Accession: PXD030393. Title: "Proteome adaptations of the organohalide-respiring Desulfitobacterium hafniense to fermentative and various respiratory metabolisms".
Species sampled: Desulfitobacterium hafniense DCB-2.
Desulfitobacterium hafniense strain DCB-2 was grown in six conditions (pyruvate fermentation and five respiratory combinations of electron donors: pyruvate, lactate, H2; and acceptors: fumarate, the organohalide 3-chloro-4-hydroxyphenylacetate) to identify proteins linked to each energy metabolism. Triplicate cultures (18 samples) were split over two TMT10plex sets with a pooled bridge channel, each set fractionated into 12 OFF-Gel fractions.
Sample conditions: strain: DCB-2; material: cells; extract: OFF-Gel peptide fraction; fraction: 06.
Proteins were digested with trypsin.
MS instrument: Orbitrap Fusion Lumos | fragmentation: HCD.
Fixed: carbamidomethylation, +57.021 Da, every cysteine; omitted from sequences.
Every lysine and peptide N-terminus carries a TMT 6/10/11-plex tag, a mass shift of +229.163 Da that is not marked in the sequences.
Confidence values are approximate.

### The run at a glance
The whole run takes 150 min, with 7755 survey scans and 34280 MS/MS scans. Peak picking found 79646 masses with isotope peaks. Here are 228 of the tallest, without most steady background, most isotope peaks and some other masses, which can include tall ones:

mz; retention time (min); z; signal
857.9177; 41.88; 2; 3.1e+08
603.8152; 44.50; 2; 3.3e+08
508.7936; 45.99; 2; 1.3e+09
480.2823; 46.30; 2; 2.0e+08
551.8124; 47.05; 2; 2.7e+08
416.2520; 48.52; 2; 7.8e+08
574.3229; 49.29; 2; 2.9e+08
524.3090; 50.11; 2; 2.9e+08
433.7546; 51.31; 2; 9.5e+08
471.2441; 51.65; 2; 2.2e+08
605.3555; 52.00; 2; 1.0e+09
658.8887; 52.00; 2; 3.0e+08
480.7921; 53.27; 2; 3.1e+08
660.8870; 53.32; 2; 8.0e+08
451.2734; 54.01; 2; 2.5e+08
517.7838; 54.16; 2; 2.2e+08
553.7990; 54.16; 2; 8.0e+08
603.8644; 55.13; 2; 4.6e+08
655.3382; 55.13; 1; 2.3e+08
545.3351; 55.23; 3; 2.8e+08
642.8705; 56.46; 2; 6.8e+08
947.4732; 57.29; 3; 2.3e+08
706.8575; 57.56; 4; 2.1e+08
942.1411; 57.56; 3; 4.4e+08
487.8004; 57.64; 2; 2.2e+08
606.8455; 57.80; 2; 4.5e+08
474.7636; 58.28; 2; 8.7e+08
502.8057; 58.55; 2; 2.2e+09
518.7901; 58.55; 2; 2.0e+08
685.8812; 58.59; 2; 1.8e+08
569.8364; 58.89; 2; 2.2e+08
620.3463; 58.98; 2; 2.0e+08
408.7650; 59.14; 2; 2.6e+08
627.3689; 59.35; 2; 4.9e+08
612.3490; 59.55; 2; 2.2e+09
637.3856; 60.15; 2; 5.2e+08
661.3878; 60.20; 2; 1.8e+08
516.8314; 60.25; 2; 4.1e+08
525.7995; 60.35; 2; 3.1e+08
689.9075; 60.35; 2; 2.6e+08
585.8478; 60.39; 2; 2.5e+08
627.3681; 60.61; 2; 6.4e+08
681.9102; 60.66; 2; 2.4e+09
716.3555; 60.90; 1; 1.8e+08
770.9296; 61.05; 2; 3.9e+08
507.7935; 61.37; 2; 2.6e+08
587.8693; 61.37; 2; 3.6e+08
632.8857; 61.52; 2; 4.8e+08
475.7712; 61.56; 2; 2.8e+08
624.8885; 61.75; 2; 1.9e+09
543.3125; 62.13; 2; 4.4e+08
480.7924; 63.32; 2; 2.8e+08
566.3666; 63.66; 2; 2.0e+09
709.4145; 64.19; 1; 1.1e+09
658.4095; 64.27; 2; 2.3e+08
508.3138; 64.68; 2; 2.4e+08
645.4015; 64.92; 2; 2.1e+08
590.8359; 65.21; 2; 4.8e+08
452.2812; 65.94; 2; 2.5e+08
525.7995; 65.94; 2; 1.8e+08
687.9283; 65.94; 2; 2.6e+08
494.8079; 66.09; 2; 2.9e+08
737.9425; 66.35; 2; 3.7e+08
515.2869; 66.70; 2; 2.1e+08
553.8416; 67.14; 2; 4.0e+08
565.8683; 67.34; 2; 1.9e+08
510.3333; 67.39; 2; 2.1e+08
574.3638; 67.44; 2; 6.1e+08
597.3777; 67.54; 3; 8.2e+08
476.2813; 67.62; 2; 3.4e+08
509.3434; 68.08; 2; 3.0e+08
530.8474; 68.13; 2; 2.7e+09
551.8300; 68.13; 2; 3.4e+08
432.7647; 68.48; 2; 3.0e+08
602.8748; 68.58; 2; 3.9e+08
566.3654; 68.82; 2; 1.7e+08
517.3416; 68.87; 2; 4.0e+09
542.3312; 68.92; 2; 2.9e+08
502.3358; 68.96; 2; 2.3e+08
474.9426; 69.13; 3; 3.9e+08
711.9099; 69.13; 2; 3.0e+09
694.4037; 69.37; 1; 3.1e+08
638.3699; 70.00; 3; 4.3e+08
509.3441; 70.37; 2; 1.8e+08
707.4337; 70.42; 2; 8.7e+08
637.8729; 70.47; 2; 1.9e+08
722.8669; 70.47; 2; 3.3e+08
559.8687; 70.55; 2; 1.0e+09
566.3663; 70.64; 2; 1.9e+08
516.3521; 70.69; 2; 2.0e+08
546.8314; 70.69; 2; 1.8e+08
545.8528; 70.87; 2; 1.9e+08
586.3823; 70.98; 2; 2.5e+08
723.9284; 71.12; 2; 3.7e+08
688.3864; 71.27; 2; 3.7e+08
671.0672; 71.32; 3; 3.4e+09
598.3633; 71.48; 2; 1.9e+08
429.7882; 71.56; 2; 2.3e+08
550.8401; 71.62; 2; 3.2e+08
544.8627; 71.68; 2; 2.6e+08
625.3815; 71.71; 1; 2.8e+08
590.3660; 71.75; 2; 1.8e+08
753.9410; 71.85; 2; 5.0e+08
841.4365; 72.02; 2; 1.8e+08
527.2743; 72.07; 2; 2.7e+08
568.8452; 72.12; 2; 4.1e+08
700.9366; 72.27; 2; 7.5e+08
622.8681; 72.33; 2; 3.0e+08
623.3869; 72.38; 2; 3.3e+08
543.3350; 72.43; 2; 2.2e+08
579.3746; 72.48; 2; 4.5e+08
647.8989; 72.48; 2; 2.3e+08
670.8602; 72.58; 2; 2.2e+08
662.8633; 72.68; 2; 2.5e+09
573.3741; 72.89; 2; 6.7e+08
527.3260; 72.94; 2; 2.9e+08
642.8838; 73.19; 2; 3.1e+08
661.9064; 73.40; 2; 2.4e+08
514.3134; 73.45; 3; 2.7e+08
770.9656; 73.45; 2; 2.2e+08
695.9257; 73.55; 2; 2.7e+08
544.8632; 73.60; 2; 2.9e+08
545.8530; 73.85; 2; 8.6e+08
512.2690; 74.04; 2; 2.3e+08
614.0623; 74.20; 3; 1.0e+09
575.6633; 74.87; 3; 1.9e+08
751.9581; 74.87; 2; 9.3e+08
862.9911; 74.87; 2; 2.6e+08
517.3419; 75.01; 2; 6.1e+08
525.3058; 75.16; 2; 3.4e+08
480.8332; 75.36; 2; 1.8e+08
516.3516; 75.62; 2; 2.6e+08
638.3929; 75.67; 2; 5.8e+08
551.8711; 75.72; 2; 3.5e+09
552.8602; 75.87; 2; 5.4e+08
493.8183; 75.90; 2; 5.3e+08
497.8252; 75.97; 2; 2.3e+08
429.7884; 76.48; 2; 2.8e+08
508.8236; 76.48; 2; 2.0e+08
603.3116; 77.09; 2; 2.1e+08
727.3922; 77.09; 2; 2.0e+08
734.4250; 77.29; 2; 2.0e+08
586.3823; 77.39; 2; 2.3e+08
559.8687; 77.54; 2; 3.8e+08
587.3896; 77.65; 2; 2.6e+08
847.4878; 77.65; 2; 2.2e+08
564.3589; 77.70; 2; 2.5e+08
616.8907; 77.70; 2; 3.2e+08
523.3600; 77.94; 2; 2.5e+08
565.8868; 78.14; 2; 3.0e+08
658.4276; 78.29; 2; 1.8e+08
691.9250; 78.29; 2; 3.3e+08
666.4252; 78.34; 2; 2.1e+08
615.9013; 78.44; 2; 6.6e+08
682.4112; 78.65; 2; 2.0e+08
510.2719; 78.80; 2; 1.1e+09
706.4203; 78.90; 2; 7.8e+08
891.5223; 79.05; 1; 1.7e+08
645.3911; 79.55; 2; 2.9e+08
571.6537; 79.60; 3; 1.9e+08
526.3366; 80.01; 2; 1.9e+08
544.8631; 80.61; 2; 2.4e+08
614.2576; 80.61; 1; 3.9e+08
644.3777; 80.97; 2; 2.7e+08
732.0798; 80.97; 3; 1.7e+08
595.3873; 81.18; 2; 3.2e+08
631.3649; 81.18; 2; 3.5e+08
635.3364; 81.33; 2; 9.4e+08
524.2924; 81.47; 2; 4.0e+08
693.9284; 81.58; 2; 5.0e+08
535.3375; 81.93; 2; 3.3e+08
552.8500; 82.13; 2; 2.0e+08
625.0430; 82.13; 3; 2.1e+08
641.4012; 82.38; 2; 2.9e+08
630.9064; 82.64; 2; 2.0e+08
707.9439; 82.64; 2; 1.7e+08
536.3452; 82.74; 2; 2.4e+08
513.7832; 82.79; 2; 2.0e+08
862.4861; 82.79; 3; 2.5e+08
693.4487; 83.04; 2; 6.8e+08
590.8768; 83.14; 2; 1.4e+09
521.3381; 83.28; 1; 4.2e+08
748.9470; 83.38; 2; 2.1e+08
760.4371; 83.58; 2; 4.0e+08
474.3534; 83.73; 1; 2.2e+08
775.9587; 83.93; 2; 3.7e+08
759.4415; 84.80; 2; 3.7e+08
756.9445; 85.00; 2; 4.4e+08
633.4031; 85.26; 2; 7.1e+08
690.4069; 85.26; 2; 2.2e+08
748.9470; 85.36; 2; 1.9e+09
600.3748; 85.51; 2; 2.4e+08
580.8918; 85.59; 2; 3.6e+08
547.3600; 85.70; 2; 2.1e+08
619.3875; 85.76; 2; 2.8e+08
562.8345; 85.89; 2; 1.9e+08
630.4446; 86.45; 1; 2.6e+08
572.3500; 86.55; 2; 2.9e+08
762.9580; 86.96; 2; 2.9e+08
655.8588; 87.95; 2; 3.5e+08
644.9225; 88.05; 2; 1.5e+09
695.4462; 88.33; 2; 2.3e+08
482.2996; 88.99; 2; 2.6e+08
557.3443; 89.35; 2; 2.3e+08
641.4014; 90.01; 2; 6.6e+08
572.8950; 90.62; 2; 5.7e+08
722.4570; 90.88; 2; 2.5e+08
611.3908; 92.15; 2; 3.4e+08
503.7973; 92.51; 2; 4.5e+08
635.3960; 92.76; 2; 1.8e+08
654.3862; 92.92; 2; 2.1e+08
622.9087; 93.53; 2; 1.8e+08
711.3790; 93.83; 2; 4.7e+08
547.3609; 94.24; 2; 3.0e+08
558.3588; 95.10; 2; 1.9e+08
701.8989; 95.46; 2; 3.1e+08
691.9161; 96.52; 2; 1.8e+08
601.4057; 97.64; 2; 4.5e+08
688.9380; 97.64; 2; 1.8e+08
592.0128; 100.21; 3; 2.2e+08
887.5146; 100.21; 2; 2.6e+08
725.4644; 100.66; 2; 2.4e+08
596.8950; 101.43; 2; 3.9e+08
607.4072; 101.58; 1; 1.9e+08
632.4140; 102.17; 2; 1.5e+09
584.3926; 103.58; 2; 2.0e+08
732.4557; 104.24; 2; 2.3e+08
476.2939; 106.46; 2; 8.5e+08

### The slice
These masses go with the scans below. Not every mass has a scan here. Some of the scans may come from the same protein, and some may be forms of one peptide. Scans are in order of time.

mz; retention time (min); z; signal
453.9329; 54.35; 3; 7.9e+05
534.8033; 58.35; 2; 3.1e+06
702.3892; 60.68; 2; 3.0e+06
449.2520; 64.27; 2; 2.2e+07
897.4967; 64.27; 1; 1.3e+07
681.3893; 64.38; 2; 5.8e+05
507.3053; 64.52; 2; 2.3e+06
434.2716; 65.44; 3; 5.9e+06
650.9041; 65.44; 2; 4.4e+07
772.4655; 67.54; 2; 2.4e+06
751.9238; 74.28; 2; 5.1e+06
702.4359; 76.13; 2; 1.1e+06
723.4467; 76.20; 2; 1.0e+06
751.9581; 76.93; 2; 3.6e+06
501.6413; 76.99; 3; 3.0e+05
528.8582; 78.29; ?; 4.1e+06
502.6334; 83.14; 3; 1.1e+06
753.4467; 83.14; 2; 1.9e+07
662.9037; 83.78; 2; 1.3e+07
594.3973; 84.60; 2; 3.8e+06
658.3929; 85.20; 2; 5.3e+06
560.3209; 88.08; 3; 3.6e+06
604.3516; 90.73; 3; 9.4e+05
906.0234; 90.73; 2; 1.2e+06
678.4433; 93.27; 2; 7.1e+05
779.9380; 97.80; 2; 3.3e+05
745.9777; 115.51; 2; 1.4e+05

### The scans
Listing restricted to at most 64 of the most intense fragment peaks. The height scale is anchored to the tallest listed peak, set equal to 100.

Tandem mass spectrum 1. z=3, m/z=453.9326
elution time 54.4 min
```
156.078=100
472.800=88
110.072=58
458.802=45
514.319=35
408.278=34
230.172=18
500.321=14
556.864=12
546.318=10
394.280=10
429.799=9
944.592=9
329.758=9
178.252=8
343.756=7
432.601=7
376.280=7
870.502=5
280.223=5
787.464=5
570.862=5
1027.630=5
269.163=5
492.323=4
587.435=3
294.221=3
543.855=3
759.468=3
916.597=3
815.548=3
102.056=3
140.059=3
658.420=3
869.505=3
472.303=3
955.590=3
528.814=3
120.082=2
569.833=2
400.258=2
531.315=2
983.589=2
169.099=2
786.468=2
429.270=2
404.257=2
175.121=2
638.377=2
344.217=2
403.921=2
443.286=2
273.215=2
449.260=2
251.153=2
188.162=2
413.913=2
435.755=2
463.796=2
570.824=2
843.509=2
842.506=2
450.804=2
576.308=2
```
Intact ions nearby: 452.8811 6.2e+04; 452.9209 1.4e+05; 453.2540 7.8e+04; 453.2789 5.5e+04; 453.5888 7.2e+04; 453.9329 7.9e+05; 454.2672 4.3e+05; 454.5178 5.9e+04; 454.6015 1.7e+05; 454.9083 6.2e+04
Proposed peptide: KVEEM[Oxidation]IH
Estimated probability: 98%
Alternatives: nothing close
From: Methyl-accepting chemotaxis sensory transducer with Cache sensor (Dhaf_3478, B8FQ35)
Fragment matches: [(102.056, "E immonium"), (110.072, "H immonium"), (156.078, "y1"), (230.172, "tag ion"), (251.153, "y2-H2O"), (269.163, "y2"), (294.221, "b1^2"), (343.756, "b2^2"), (408.278, "b3^2"), (432.601, "p-CH4SO^3"), (463.796, "b4-H2O^2"), (472.800, "b4^2"), (546.318, "b5^2"), (587.435, "b1"), (815.548, "b3"), (916.597, "a4"), (944.592, "b4"), (1027.630, "b5-CH4SO")]

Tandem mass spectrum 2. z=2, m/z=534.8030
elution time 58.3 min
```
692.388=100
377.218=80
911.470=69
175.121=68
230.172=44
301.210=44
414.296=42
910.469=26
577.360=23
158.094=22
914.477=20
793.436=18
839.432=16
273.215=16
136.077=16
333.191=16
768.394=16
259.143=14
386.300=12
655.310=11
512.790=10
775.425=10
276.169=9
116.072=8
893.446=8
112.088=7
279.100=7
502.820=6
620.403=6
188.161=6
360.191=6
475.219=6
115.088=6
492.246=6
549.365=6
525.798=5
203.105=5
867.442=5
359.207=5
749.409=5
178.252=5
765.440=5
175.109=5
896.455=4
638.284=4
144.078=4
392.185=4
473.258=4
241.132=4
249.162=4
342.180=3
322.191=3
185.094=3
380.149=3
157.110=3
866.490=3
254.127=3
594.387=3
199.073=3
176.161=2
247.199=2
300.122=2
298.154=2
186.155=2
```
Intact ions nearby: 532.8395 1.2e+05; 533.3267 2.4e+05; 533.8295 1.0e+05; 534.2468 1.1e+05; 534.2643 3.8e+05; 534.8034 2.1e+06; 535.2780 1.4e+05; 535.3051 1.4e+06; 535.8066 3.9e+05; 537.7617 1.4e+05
Proposed peptide: AIYDTTR
Estimated probability: 99%
Alternatives: nothing close
From: Methyl-accepting chemotaxis sensory transducer with Cache sensor (Dhaf_3478, B8FQ35)
Fragment matches: [(112.088, "R-NH3 immonium"), (136.077, "Y immonium"), (157.110, "y1-H2O"), (158.094, "y1-NH3"), (175.109, "int(TT-CO)"), (175.121, "y1"), (185.094, "int(TT-H2O)"), (203.105, "int(TT)"), (230.172, "tag ion"), (259.143, "y2-NH3"), (273.215, "a1"), (276.169, "y2"), (279.100, "int(YD)"), (301.210, "b1"), (359.207, "y3-H2O"), (360.191, "y3-NH3"), (377.218, "y3"), (380.149, "int(YDT)"), (386.300, "a2"), (392.185, "int(IYD)"), (414.296, "b2"), (475.219, "y4-NH3"), (492.246, "y4"), (525.798, "p-H2O^2"), (549.365, "a3"), (577.360, "b3"), (638.284, "y5-NH3"), (655.310, "y5"), (692.388, "b4"), (765.440, "a5"), (768.394, "y6"), (775.425, "b5-H2O"), (793.436, "b5")]

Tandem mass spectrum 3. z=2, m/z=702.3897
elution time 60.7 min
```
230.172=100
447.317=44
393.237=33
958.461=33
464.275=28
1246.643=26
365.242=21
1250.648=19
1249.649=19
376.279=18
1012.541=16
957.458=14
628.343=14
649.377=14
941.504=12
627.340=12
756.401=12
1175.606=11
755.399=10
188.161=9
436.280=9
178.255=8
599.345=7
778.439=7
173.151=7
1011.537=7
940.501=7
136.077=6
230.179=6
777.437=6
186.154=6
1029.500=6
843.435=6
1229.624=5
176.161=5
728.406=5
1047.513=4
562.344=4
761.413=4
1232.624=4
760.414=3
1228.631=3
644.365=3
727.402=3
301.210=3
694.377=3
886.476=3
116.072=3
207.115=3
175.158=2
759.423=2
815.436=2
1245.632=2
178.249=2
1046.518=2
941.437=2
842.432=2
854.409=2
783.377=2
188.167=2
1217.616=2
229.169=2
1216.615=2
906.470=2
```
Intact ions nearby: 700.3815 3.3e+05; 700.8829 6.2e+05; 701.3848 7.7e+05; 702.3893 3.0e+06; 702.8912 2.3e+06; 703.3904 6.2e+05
Proposed peptide: YAYQSDAK
Estimated probability: 99%
Alternatives: nothing close
From: Uncharacterized protein (Dhaf_1087, B8FZS3)
Fragment matches: [(136.077, "Y immonium"), (230.172, "tag ion"), (365.242, "a1"), (376.279, "y1"), (393.237, "b1"), (436.280, "a2"), (447.317, "y2"), (464.275, "b2"), (562.344, "y3"), (599.345, "a3"), (627.340, "b3"), (649.377, "y4"), (727.402, "a4"), (755.399, "b4"), (759.423, "y5-H2O"), (760.414, "y5-NH3"), (777.437, "y5"), (842.432, "b5"), (940.501, "y6"), (957.458, "b6"), (1011.537, "y7")]

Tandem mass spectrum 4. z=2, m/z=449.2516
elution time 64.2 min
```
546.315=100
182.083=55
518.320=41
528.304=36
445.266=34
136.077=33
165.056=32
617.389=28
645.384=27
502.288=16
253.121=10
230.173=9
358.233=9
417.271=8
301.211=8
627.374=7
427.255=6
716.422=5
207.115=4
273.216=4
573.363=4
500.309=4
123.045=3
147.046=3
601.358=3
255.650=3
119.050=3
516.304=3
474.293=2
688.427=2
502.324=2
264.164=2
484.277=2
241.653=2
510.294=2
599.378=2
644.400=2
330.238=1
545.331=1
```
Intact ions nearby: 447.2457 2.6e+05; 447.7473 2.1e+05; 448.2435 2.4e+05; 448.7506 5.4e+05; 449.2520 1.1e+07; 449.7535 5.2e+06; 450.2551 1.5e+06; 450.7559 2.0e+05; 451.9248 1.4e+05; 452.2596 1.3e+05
Proposed peptide: AGSTVAY
Estimated probability: 99%
Alternatives: nothing close
From: Uncharacterized protein (Dhaf_3720, B8FRH6)
Fragment matches: [(136.077, "Y immonium"), (182.083, "y1"), (230.173, "tag ion"), (253.121, "y2"), (273.216, "a1"), (301.211, "b1"), (330.238, "a2"), (358.233, "b2"), (417.271, "a3"), (427.255, "b3-H2O"), (445.266, "b3"), (518.320, "a4"), (528.304, "b4-H2O"), (546.315, "b4"), (617.389, "a5"), (627.374, "b5-H2O"), (645.384, "b5"), (688.427, "a6"), (716.422, "b6")]

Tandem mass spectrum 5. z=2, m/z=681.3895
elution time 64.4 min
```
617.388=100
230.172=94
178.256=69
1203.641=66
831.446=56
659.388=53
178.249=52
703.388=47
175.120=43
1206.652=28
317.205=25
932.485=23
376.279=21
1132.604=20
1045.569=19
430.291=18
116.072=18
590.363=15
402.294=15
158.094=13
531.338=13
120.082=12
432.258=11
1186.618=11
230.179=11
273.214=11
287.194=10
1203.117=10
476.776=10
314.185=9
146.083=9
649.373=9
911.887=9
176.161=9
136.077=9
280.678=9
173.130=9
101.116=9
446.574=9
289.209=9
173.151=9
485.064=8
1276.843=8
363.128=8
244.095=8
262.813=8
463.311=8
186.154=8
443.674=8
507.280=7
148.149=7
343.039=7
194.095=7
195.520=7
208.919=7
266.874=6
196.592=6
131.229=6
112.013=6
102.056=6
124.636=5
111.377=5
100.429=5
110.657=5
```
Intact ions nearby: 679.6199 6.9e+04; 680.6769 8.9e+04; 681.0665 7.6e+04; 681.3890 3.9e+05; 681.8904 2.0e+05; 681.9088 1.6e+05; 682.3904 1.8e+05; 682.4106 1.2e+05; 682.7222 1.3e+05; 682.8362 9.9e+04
Proposed peptide: SITGDQVTGVR
Estimated probability: 99%
Alternatives: nothing close
From: Diaminopimelate epimerase (dapF, B8FSD4)
Fragment matches: [(158.094, "y1-NH3"), (175.120, "y1"), (230.172, "tag ion"), (289.209, "a1"), (314.185, "y3-NH3"), (317.205, "b1"), (402.294, "a2"), (430.291, "b2"), (432.258, "y4"), (531.338, "b3"), (659.388, "y6"), (703.388, "b5"), (831.446, "b6"), (932.485, "y9"), (1045.569, "y10")]

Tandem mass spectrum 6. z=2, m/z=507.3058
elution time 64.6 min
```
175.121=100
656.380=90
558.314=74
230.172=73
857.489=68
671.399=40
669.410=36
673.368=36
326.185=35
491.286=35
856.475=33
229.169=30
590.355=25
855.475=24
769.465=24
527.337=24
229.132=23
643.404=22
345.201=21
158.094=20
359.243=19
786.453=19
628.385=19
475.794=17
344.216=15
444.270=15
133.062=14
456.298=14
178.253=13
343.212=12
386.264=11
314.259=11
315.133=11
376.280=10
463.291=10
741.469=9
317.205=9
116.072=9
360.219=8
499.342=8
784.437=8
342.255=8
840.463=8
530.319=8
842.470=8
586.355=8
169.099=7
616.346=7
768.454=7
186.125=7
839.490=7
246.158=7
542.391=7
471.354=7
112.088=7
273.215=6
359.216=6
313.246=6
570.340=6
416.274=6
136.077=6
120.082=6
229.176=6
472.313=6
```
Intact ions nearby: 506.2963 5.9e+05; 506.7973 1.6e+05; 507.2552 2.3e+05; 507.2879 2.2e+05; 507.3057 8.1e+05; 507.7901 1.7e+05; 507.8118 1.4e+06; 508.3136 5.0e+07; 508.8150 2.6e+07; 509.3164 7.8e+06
Proposed peptide: DVNLPAR
Estimated probability: 99%
Alternatives: nothing close
From: GCN5-related N-acetyltransferase (Dhaf_2807, B8FXB2)
Fragment matches: [(112.088, "R-NH3 immonium"), (158.094, "y1-NH3"), (175.121, "y1"), (229.132, "y2-NH3"), (230.172, "tag ion"), (246.158, "y2"), (317.205, "a1"), (326.185, "y3-NH3"), (343.212, "y3"), (345.201, "b1"), (416.274, "a2"), (444.270, "b2"), (456.298, "y4"), (530.319, "a3"), (558.314, "b3"), (570.340, "y5"), (643.404, "a4"), (669.410, "y6"), (671.399, "b4"), (768.454, "b5"), (839.490, "b6")]

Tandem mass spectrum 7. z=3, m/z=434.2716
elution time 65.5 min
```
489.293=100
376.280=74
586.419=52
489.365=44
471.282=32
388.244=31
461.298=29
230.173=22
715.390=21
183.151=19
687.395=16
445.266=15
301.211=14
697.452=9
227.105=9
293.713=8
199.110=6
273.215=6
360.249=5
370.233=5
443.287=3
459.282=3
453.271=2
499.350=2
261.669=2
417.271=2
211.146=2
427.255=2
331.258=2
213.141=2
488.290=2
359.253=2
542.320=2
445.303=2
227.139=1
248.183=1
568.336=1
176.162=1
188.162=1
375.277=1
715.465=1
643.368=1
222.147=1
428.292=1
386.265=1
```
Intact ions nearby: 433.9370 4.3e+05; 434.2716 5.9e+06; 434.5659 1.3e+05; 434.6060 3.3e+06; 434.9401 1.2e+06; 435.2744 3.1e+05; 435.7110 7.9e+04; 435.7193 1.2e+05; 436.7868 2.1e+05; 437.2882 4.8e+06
Proposed peptide: ASTPEPIK
Estimated probability: 99%
Alternatives: nothing close
From: Uncharacterized protein (Dhaf_3720, B8FRH6)
Fragment matches: [(183.151, "int(PI-CO)"), (199.110, "int(TP)"), (211.146, "int(PI)"), (227.105, "int(PE)"), (230.173, "tag ion"), (273.215, "a1"), (293.713, "y3^2"), (301.211, "b1"), (359.253, "y1-NH3"), (360.249, "a2"), (370.233, "b2-H2O"), (376.280, "y1"), (388.244, "b2"), (461.298, "a3"), (471.282, "b3-H2O"), (489.293, "b3"), (489.365, "y2"), (568.336, "b4-H2O"), (586.419, "y3"), (687.395, "a5"), (697.452, "y4-H2O"), (715.390, "b5"), (715.465, "y4")]

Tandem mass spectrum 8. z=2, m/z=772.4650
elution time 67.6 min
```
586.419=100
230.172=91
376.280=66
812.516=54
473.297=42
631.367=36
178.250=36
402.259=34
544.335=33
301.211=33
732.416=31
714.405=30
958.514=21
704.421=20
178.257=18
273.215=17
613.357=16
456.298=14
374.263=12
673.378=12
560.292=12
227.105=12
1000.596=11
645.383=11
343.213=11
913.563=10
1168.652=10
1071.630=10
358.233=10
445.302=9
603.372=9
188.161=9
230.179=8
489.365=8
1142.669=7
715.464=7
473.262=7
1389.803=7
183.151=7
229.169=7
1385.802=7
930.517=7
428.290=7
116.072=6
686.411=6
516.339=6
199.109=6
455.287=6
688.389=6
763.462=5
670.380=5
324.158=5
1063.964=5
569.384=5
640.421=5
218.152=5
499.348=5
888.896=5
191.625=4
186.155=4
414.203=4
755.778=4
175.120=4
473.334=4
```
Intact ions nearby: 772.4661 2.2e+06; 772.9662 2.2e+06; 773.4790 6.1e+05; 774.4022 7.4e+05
Relative to scan 7, this peptide measures about 243.12 Da heavier. The peaks in common include scan 7's b1, y1, y2, y3 and y4. Moved by the same mass: scan 7's b2 to 631.367 (b5 here), b3 to 732.416 (b6 here), b5 to 958.514 (b8 here).
Proposed peptide: ATAASTPEPIK
Estimated probability: 99%
Alternatives: nothing close
From: Uncharacterized protein (Dhaf_3720, B8FRH6)
Fragment matches: [(199.109, "int(TP)"), (227.105, "int(PE)"), (230.172, "tag ion"), (273.215, "a1"), (301.211, "b1"), (324.158, "int(PEP)"), (374.263, "a2"), (376.280, "y1"), (402.259, "b2"), (445.302, "a3"), (455.287, "b3-H2O"), (473.297, "b3"), (489.365, "y2"), (516.339, "a4"), (544.335, "b4"), (586.419, "y3"), (603.372, "a5"), (613.357, "b5-H2O"), (631.367, "b5"), (704.421, "a6"), (714.405, "b6-H2O"), (715.464, "y4"), (732.416, "b6"), (763.462, "p-H2O^2"), (812.516, "y5"), (913.563, "y6"), (930.517, "a8"), (958.514, "b8"), (1000.596, "y7"), (1071.630, "y8"), (1142.669, "y9"), (1168.652, "b10")]

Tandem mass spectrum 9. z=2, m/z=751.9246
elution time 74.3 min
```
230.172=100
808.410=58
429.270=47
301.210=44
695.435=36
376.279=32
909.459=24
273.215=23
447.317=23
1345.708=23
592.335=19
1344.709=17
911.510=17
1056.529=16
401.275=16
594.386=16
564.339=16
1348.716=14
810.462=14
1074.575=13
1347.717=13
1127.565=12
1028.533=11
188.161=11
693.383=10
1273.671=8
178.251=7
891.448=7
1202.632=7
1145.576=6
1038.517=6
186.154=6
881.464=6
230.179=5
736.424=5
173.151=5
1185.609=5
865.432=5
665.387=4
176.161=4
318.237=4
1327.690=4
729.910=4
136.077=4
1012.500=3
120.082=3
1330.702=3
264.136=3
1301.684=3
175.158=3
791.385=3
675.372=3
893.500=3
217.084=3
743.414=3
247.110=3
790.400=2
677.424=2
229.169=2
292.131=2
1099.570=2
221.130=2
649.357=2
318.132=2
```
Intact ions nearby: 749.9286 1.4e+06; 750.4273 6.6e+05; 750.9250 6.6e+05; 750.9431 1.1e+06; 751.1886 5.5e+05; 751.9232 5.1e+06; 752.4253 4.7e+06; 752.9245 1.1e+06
Proposed peptide: AQYTDTFAK
Estimated probability: 99%
Alternatives: nothing close
From: Transcriptional regulator, TetR family (Dhaf_2656, B8FW70)
Fragment matches: [(120.082, "F immonium"), (136.077, "Y immonium"), (217.084, "int(TD)"), (230.172, "tag ion"), (264.136, "int(QY-CO)"), (273.215, "a1"), (292.131, "int(QY)"), (301.210, "b1"), (318.132, "int(TDT)"), (376.279, "y1"), (401.275, "a2"), (429.270, "b2"), (447.317, "y2"), (564.339, "a3"), (592.335, "b3"), (594.386, "y3"), (665.387, "a4"), (675.372, "b4-H2O"), (677.424, "y4-H2O"), (693.383, "b4"), (695.435, "y4"), (743.414, "p-NH3^2"), (790.400, "b5-H2O"), (791.385, "b5-NH3"), (808.410, "b5"), (810.462, "y5"), (881.464, "a6"), (891.448, "b6-H2O"), (893.500, "y6-H2O"), (909.459, "b6"), (911.510, "y6"), (1028.533, "a7"), (1038.517, "b7-H2O"), (1056.529, "b7"), (1074.575, "y7"), (1099.570, "a8"), (1127.565, "b8"), (1185.609, "y8-NH3"), (1202.632, "y8")]

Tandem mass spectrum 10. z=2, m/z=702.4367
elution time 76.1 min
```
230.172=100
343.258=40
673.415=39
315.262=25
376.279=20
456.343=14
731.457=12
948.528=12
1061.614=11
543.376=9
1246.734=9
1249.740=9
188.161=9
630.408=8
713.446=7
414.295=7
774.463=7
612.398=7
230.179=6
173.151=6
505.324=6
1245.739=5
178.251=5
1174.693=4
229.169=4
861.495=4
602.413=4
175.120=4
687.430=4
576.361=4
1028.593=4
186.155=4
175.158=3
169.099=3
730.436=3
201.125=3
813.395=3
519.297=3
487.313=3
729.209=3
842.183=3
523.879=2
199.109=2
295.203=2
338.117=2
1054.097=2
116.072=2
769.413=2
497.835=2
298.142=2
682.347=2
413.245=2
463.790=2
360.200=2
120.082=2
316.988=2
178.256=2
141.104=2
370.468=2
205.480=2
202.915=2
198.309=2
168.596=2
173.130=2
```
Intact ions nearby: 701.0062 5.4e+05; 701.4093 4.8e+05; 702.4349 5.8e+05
Proposed peptide: ILSSTPAEK
Estimated probability: 99%
Alternatives: nothing close
From: Uncharacterized protein (Dhaf_3720, B8FRH6)
Fragment matches: [(141.104, "int(PA-CO)"), (169.099, "int(PA)"), (173.130, "int(LS-CO)"), (199.109, "int(TP)"), (201.125, "int(LS)"), (230.172, "tag ion"), (298.142, "int(PAE)"), (315.262, "a1"), (343.258, "b1"), (376.279, "y1"), (456.343, "b2"), (487.313, "y2-H2O"), (505.324, "y2"), (543.376, "b3"), (576.361, "y3"), (602.413, "a4"), (612.398, "b4-H2O"), (630.408, "b4"), (673.415, "y4"), (713.446, "b5-H2O"), (731.457, "b5"), (774.463, "y5"), (861.495, "y6"), (948.528, "y7"), (1028.593, "b8"), (1061.614, "y8")]

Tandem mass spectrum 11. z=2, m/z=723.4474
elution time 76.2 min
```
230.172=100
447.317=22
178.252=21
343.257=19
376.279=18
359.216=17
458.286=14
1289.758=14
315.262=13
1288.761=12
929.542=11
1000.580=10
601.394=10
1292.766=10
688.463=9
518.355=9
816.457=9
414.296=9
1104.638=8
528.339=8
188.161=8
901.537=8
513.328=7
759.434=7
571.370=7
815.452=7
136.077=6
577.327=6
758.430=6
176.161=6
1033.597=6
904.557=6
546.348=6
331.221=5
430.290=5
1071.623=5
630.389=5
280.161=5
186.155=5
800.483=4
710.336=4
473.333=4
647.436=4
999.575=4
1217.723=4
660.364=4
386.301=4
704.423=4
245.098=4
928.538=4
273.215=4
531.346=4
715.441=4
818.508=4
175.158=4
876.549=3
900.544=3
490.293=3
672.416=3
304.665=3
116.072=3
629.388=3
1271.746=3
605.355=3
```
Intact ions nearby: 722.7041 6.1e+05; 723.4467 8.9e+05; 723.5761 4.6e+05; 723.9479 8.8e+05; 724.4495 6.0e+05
Proposed peptide: LANTEGLAAK
Estimated probability: 99%
Alternatives: nothing close
From: Uncharacterized protein (Dhaf_3720, B8FRH6)
Fragment matches: [(230.172, "tag ion"), (315.262, "a1"), (343.257, "b1"), (376.279, "y1"), (386.301, "a2"), (414.296, "b2"), (430.290, "y2-NH3"), (447.317, "y2"), (518.355, "y3"), (528.339, "b3"), (601.394, "a4"), (629.388, "b4"), (688.463, "y5"), (758.430, "b5"), (800.483, "y6-NH3"), (815.452, "b6"), (900.544, "y7-H2O"), (928.538, "b7"), (999.575, "b8")]

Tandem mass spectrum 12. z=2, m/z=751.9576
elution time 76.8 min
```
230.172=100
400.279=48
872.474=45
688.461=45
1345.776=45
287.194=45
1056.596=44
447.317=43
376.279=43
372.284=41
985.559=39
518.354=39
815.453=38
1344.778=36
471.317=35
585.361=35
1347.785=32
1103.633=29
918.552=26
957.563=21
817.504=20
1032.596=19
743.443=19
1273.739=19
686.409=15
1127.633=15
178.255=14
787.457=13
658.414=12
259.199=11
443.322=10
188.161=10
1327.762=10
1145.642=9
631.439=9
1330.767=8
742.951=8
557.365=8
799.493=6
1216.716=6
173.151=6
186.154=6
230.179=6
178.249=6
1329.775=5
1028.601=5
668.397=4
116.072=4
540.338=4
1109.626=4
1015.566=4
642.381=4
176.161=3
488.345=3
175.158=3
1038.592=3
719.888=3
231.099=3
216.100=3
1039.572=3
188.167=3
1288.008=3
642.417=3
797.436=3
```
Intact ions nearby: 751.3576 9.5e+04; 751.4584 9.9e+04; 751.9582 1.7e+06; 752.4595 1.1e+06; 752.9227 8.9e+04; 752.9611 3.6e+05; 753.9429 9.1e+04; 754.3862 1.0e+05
Compared with scan 11, the neutral mass is about 57.02 Da heavier. Shared peaks include that scan's y1, y2, y3 and y5. Moved by the same mass: scan 11's b1 to 400.279 (b2 here), b2 to 471.317 (b3 here), b3 to 585.361 (b4 here), b4 to 686.409 (b5 here), b5 to 815.453 (b6 here).
Proposed peptide: GLANTEGLAAK
Estimated probability: 99%
Alternatives: nothing close
From: Uncharacterized protein (Dhaf_3720, B8FRH6)
Fragment matches: [(216.100, "int(NT)"), (230.172, "tag ion"), (231.099, "int(TE)"), (259.199, "a1"), (287.194, "b1"), (372.284, "a2"), (376.279, "y1"), (400.279, "b2"), (443.322, "a3"), (447.317, "y2"), (471.317, "b3"), (518.354, "y3"), (557.365, "a4"), (585.361, "b4"), (631.439, "y4"), (658.414, "a5"), (668.397, "b5-H2O"), (686.409, "b5"), (688.461, "y5"), (742.951, "p-H2O^2"), (743.443, "p-NH3^2"), (787.457, "a6"), (797.436, "b6-H2O"), (799.493, "y6-H2O"), (815.453, "b6"), (817.504, "y6"), (872.474, "b7"), (918.552, "y7"), (957.563, "a8"), (985.559, "b8"), (1015.566, "y8-NH3"), (1028.601, "a9"), (1032.596, "y8"), (1038.592, "b9-H2O"), (1039.572, "b9-NH3"), (1056.596, "b9"), (1103.633, "y9"), (1109.626, "b10-H2O"), (1127.633, "b10"), (1216.716, "y10")]

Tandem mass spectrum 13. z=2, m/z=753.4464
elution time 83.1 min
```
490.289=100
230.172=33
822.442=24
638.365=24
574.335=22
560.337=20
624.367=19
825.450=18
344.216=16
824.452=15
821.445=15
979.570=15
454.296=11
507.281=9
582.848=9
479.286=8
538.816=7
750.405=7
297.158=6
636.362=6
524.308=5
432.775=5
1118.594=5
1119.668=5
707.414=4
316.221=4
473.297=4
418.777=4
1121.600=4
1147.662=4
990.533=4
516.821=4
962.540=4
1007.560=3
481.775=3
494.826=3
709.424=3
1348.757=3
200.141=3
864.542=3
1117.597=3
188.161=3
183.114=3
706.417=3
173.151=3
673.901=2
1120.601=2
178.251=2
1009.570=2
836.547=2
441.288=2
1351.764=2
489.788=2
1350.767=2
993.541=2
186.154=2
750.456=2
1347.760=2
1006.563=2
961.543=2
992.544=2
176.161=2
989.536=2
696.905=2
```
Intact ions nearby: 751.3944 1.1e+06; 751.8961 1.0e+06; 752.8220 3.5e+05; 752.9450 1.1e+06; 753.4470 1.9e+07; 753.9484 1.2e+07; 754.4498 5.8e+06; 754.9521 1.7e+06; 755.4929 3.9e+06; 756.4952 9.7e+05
Proposed peptide: NYKDPAQVL
Estimated probability: 99%
Alternatives: nothing close
From: Uncharacterized protein (Dhaf_3720, B8FRH6)
Fragment matches: [(230.172, "tag ion"), (297.158, "int(PAQ)"), (316.221, "a1"), (344.216, "b1"), (473.297, "int(KD)"), (479.286, "a2"), (481.775, "b4-NH3^2"), (490.289, "b4^2"), (507.281, "b2"), (538.816, "b5^2"), (574.335, "b6^2"), (636.362, "int(YKD)"), (638.365, "b7^2"), (836.547, "a3"), (864.542, "b3"), (962.540, "b4-NH3"), (979.570, "b4"), (1119.668, "a6"), (1147.662, "b6")]

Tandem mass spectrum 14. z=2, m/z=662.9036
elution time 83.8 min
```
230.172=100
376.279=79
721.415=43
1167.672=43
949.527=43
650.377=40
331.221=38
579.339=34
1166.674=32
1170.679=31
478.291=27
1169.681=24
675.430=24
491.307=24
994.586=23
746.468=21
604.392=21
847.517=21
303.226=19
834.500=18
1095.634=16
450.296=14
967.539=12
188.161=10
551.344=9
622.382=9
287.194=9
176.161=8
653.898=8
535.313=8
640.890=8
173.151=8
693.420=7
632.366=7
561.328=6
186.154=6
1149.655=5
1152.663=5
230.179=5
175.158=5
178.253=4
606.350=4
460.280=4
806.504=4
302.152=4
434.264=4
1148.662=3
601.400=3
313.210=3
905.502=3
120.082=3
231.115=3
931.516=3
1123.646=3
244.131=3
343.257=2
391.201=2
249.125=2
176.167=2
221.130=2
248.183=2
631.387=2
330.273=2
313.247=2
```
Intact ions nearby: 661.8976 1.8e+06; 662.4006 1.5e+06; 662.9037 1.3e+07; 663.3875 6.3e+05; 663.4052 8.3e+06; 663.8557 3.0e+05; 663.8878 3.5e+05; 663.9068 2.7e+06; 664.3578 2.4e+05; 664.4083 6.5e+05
Proposed peptide: TFTAALDK
Estimated probability: 99%
Alternatives: nothing close
From: DNA polymerase I (polA, B8FU82)
Fragment matches: [(120.082, "F immonium"), (221.130, "int(FT-CO)"), (230.172, "tag ion"), (231.115, "int(FT-H2O)"), (244.131, "int(TAA)"), (249.125, "int(FT)"), (303.226, "a1"), (331.221, "b1"), (376.279, "y1"), (391.201, "int(FTAA)"), (450.296, "a2"), (460.280, "b2-H2O"), (478.291, "b2"), (491.307, "y2"), (551.344, "a3"), (561.328, "b3-H2O"), (579.339, "b3"), (604.392, "y3"), (622.382, "a4"), (632.366, "b4-H2O"), (650.377, "b4"), (653.898, "p-H2O^2"), (675.430, "y4"), (693.420, "a5"), (721.415, "b5"), (746.468, "y5"), (806.504, "a6"), (834.500, "b6"), (847.517, "y6"), (931.516, "b7-H2O"), (949.527, "b7"), (994.586, "y7")]

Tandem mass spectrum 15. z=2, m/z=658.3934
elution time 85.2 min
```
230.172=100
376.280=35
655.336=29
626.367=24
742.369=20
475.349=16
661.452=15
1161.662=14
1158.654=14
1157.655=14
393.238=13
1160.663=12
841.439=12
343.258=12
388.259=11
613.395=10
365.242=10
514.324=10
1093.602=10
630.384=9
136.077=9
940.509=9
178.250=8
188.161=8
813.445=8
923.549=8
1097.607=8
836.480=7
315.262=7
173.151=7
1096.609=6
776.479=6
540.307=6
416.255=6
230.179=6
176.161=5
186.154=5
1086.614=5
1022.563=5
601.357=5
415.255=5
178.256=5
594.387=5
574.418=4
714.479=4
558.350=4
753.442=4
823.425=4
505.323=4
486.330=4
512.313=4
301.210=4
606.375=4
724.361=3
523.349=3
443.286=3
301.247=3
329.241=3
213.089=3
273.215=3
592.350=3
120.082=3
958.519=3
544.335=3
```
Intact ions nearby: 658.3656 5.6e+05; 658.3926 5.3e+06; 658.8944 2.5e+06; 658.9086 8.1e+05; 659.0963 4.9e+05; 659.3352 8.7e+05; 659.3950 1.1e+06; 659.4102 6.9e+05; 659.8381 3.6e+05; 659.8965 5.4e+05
Proposed peptide: YFDSVVK
Estimated probability: 99%
Alternatives: nothing close
From: Transcriptional regulator, LysR family (Dhaf_0620, B8FV40)
Fragment matches: [(120.082, "F immonium"), (136.077, "Y immonium"), (230.172, "tag ion"), (365.242, "a1"), (376.280, "y1"), (393.238, "b1"), (475.349, "y2"), (512.313, "a2"), (540.307, "b2"), (574.418, "y3"), (655.336, "b3"), (661.452, "y4"), (724.361, "b4-H2O"), (742.369, "b4"), (776.479, "y5"), (813.445, "a5"), (823.425, "b5-H2O"), (841.439, "b5"), (923.549, "y6"), (940.509, "b6")]

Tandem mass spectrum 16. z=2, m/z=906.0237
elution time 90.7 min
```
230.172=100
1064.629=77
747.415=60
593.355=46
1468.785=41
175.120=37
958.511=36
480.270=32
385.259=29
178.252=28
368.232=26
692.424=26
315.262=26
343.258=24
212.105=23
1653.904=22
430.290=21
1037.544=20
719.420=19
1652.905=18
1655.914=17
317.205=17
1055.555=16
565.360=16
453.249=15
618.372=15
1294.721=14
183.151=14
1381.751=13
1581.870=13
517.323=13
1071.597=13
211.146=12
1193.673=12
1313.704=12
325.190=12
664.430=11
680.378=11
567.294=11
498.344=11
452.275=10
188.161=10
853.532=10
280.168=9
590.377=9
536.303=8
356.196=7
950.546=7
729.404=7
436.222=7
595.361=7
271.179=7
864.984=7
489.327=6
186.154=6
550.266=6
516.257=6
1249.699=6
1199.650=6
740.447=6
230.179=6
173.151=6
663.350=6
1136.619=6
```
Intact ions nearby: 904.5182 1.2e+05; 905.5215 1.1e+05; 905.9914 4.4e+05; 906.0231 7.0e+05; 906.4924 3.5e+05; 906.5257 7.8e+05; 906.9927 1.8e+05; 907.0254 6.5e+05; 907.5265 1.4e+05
Proposed peptide: LSSTEPNLQNIPIR
Estimated probability: 99%
Alternatives: nothing close
From: DNA polymerase I (polA, B8FU82)
Fragment matches: [(175.120, "y1"), (183.151, "int(IP-CO)"), (211.146, "int(IP)"), (212.105, "int(PN)"), (230.172, "tag ion"), (271.179, "y2-NH3"), (315.262, "a1"), (325.190, "int(PNL)"), (343.258, "b1"), (356.196, "int(NLQ)"), (368.232, "y3-NH3"), (385.259, "y3"), (430.290, "b2"), (453.249, "int(PNLQ)"), (489.327, "a3"), (498.344, "y4"), (517.323, "b3"), (567.294, "int(PNLQN)"), (590.377, "a4"), (595.361, "y5-NH3"), (618.372, "b4"), (680.378, "int(PNLQNI)"), (719.420, "a5"), (729.404, "b5-H2O"), (740.447, "y6"), (747.415, "b5"), (853.532, "y7"), (950.546, "y8-NH3"), (958.511, "b7"), (1064.629, "y9"), (1071.597, "b8"), (1193.673, "y10"), (1199.650, "b9"), (1294.721, "y11"), (1313.704, "b10"), (1381.751, "y12"), (1468.785, "y13")]

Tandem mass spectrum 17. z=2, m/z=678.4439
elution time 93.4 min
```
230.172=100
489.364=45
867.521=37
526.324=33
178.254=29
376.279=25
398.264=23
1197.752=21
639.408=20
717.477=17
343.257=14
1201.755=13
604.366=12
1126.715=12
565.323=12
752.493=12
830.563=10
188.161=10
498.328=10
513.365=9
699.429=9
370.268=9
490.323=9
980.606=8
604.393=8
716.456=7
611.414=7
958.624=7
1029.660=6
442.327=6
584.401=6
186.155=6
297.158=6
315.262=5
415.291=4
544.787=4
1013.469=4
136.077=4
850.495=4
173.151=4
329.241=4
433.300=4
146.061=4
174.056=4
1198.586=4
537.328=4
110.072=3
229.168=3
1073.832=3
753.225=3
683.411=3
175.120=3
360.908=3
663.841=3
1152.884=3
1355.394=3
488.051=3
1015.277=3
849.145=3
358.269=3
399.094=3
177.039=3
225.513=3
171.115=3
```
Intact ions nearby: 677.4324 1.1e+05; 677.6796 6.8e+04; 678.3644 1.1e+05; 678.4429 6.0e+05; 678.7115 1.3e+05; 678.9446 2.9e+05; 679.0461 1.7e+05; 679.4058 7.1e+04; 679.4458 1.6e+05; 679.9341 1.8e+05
Proposed peptide: PAQIIDLK
Estimated probability: 99%
Alternatives: nothing close
From: DNA polymerase I (polA, B8FU82)
Fragment matches: [(230.172, "tag ion"), (358.269, "y1-H2O"), (370.268, "a2"), (376.279, "y1"), (398.264, "b2"), (489.364, "y2"), (498.328, "a3"), (526.324, "b3"), (604.393, "y3"), (611.414, "a4"), (639.408, "b4"), (717.477, "y4"), (752.493, "b5"), (830.563, "y5"), (850.495, "b6-NH3"), (867.521, "b6"), (958.624, "y6"), (980.606, "b7"), (1029.660, "y7")]

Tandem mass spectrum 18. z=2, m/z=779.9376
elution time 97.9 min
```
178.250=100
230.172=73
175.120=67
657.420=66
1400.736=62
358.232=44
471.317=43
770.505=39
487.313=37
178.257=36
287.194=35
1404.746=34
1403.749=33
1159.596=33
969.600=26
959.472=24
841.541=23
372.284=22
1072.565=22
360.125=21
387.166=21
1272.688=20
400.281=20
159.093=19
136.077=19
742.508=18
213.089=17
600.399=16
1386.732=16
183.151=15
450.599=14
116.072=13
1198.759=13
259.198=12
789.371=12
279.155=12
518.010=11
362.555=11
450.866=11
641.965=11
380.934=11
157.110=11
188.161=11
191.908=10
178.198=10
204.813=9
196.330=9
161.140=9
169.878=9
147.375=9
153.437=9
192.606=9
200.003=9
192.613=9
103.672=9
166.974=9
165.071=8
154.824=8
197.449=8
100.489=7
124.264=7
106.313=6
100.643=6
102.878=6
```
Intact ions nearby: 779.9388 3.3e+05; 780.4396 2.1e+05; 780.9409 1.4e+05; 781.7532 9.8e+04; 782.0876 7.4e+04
Proposed peptide: GLSLGLAQWNDR
Estimated probability: 99%
Alternatives: nothing close
From: Uncharacterized protein (Dhaf_1087, B8FZS3)
Fragment matches: [(157.110, "y1-H2O"), (159.093, "W immonium"), (175.120, "y1"), (230.172, "tag ion"), (259.198, "a1"), (287.194, "b1"), (372.284, "a2"), (387.166, "y3-NH3"), (400.281, "b2"), (487.313, "b3"), (600.399, "b4"), (657.420, "b5"), (742.508, "a6"), (770.505, "b6"), (789.371, "y6"), (841.541, "b7"), (959.472, "y8"), (969.600, "b8"), (1072.565, "y9"), (1159.596, "y10"), (1272.688, "y11")]

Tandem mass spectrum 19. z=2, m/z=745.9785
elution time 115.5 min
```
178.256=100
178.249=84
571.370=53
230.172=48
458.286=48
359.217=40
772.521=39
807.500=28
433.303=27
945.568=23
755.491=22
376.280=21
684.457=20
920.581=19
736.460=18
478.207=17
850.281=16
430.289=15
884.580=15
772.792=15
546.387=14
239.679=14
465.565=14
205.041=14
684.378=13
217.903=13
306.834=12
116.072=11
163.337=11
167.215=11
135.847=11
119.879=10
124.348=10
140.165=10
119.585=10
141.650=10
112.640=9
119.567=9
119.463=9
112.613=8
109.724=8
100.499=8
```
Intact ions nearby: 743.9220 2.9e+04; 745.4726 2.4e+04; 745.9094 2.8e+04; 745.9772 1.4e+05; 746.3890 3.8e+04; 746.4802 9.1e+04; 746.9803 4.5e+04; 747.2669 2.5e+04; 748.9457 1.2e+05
Proposed peptide: EVILAW[Trp->Kynurenin]IGK
Estimated probability: 90%
Alternatives: nothing close
From: Transcriptional regulator, TetR family (Dhaf_2656, B8FW70)
Fragment matches: [(230.172, "tag ion"), (359.217, "b1"), (376.280, "y1"), (430.289, "a2"), (433.303, "y2"), (458.286, "b2"), (546.387, "y3"), (571.370, "b3"), (684.457, "b4"), (736.460, "y4"), (755.491, "b5"), (807.500, "y5"), (920.581, "y6"), (945.568, "b6")]

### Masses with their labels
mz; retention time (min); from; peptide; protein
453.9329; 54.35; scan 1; KVEEM[Oxidation]IH; Methyl-accepting chemotaxis sensory transducer with Cache sensor (B8FQ35)
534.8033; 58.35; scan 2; AIYDTTR; Methyl-accepting chemotaxis sensory transducer with Cache sensor (B8FQ35)
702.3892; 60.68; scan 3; YAYQSDAK; Uncharacterized protein (B8FZS3)
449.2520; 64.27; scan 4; AGSTVAY; Uncharacterized protein (B8FRH6)
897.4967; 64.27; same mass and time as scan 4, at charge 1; AGSTVAY; Uncharacterized protein (B8FRH6)
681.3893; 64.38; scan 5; SITGDQVTGVR; dapF
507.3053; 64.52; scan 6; DVNLPAR; GCN5-related N-acetyltransferase (B8FXB2)
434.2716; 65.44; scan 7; ASTPEPIK; Uncharacterized protein (B8FRH6)
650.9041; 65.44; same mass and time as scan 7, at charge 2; ASTPEPIK; Uncharacterized protein (B8FRH6)
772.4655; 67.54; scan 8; ATAASTPEPIK; Uncharacterized protein (B8FRH6)
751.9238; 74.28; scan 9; AQYTDTFAK; Transcriptional regulator, TetR family (B8FW70)
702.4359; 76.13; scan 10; ILSSTPAEK; Uncharacterized protein (B8FRH6)
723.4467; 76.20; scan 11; LANTEGLAAK; Uncharacterized protein (B8FRH6)
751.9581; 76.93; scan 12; GLANTEGLAAK; Uncharacterized protein (B8FRH6)
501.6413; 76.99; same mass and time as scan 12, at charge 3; GLANTEGLAAK; Uncharacterized protein (B8FRH6)
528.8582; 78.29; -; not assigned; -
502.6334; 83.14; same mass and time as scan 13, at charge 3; NYKDPAQVL; Uncharacterized protein (B8FRH6)
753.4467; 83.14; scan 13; NYKDPAQVL; Uncharacterized protein (B8FRH6)
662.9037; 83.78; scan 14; TFTAALDK; polA
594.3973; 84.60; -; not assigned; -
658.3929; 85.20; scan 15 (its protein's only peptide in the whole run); YFDSVVK; Transcriptional regulator, LysR family (B8FV40) (rests on one peptide)
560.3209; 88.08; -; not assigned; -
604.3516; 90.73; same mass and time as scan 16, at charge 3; LSSTEPNLQNIPIR; polA
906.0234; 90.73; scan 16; LSSTEPNLQNIPIR; polA
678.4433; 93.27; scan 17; PAQIIDLK; polA
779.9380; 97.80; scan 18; GLSLGLAQWNDR; Uncharacterized protein (B8FZS3)
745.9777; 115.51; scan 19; EVILAW[Trp->Kynurenin]IGK; Transcriptional regulator, TetR family (B8FW70)

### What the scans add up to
- Scans 1 and 2: 2 peptides of Methyl-accepting chemotaxis sensory transducer with Cache sensor (Dhaf_3478, B8FQ35). These scans cover residues 387-393 and 405-411 of its 594 residues.
- Scans 3 and 18: 2 peptides of Uncharacterized protein (Dhaf_1087, B8FZS3). These scans cover residues 25-44 of its 159 residues.
- Scans 4, 7, 8, 10, 11, 12 and 13: 7 peptides of Uncharacterized protein (Dhaf_3720, B8FRH6). These scans cover residues 27-37, 81-100, 118-124 and 146-154 of its 183 residues.
- Scans 9 and 19: 2 peptides of Transcriptional regulator, TetR family (Dhaf_2656, B8FW70). These scans cover residues 84-92 and 171-179 of its 212 residues.
- Scans 14, 16 and 17: 3 peptides of DNA polymerase I (polA, B8FU82). These scans cover residues 172-179, 267-274 and 610-623 of its 873 residues.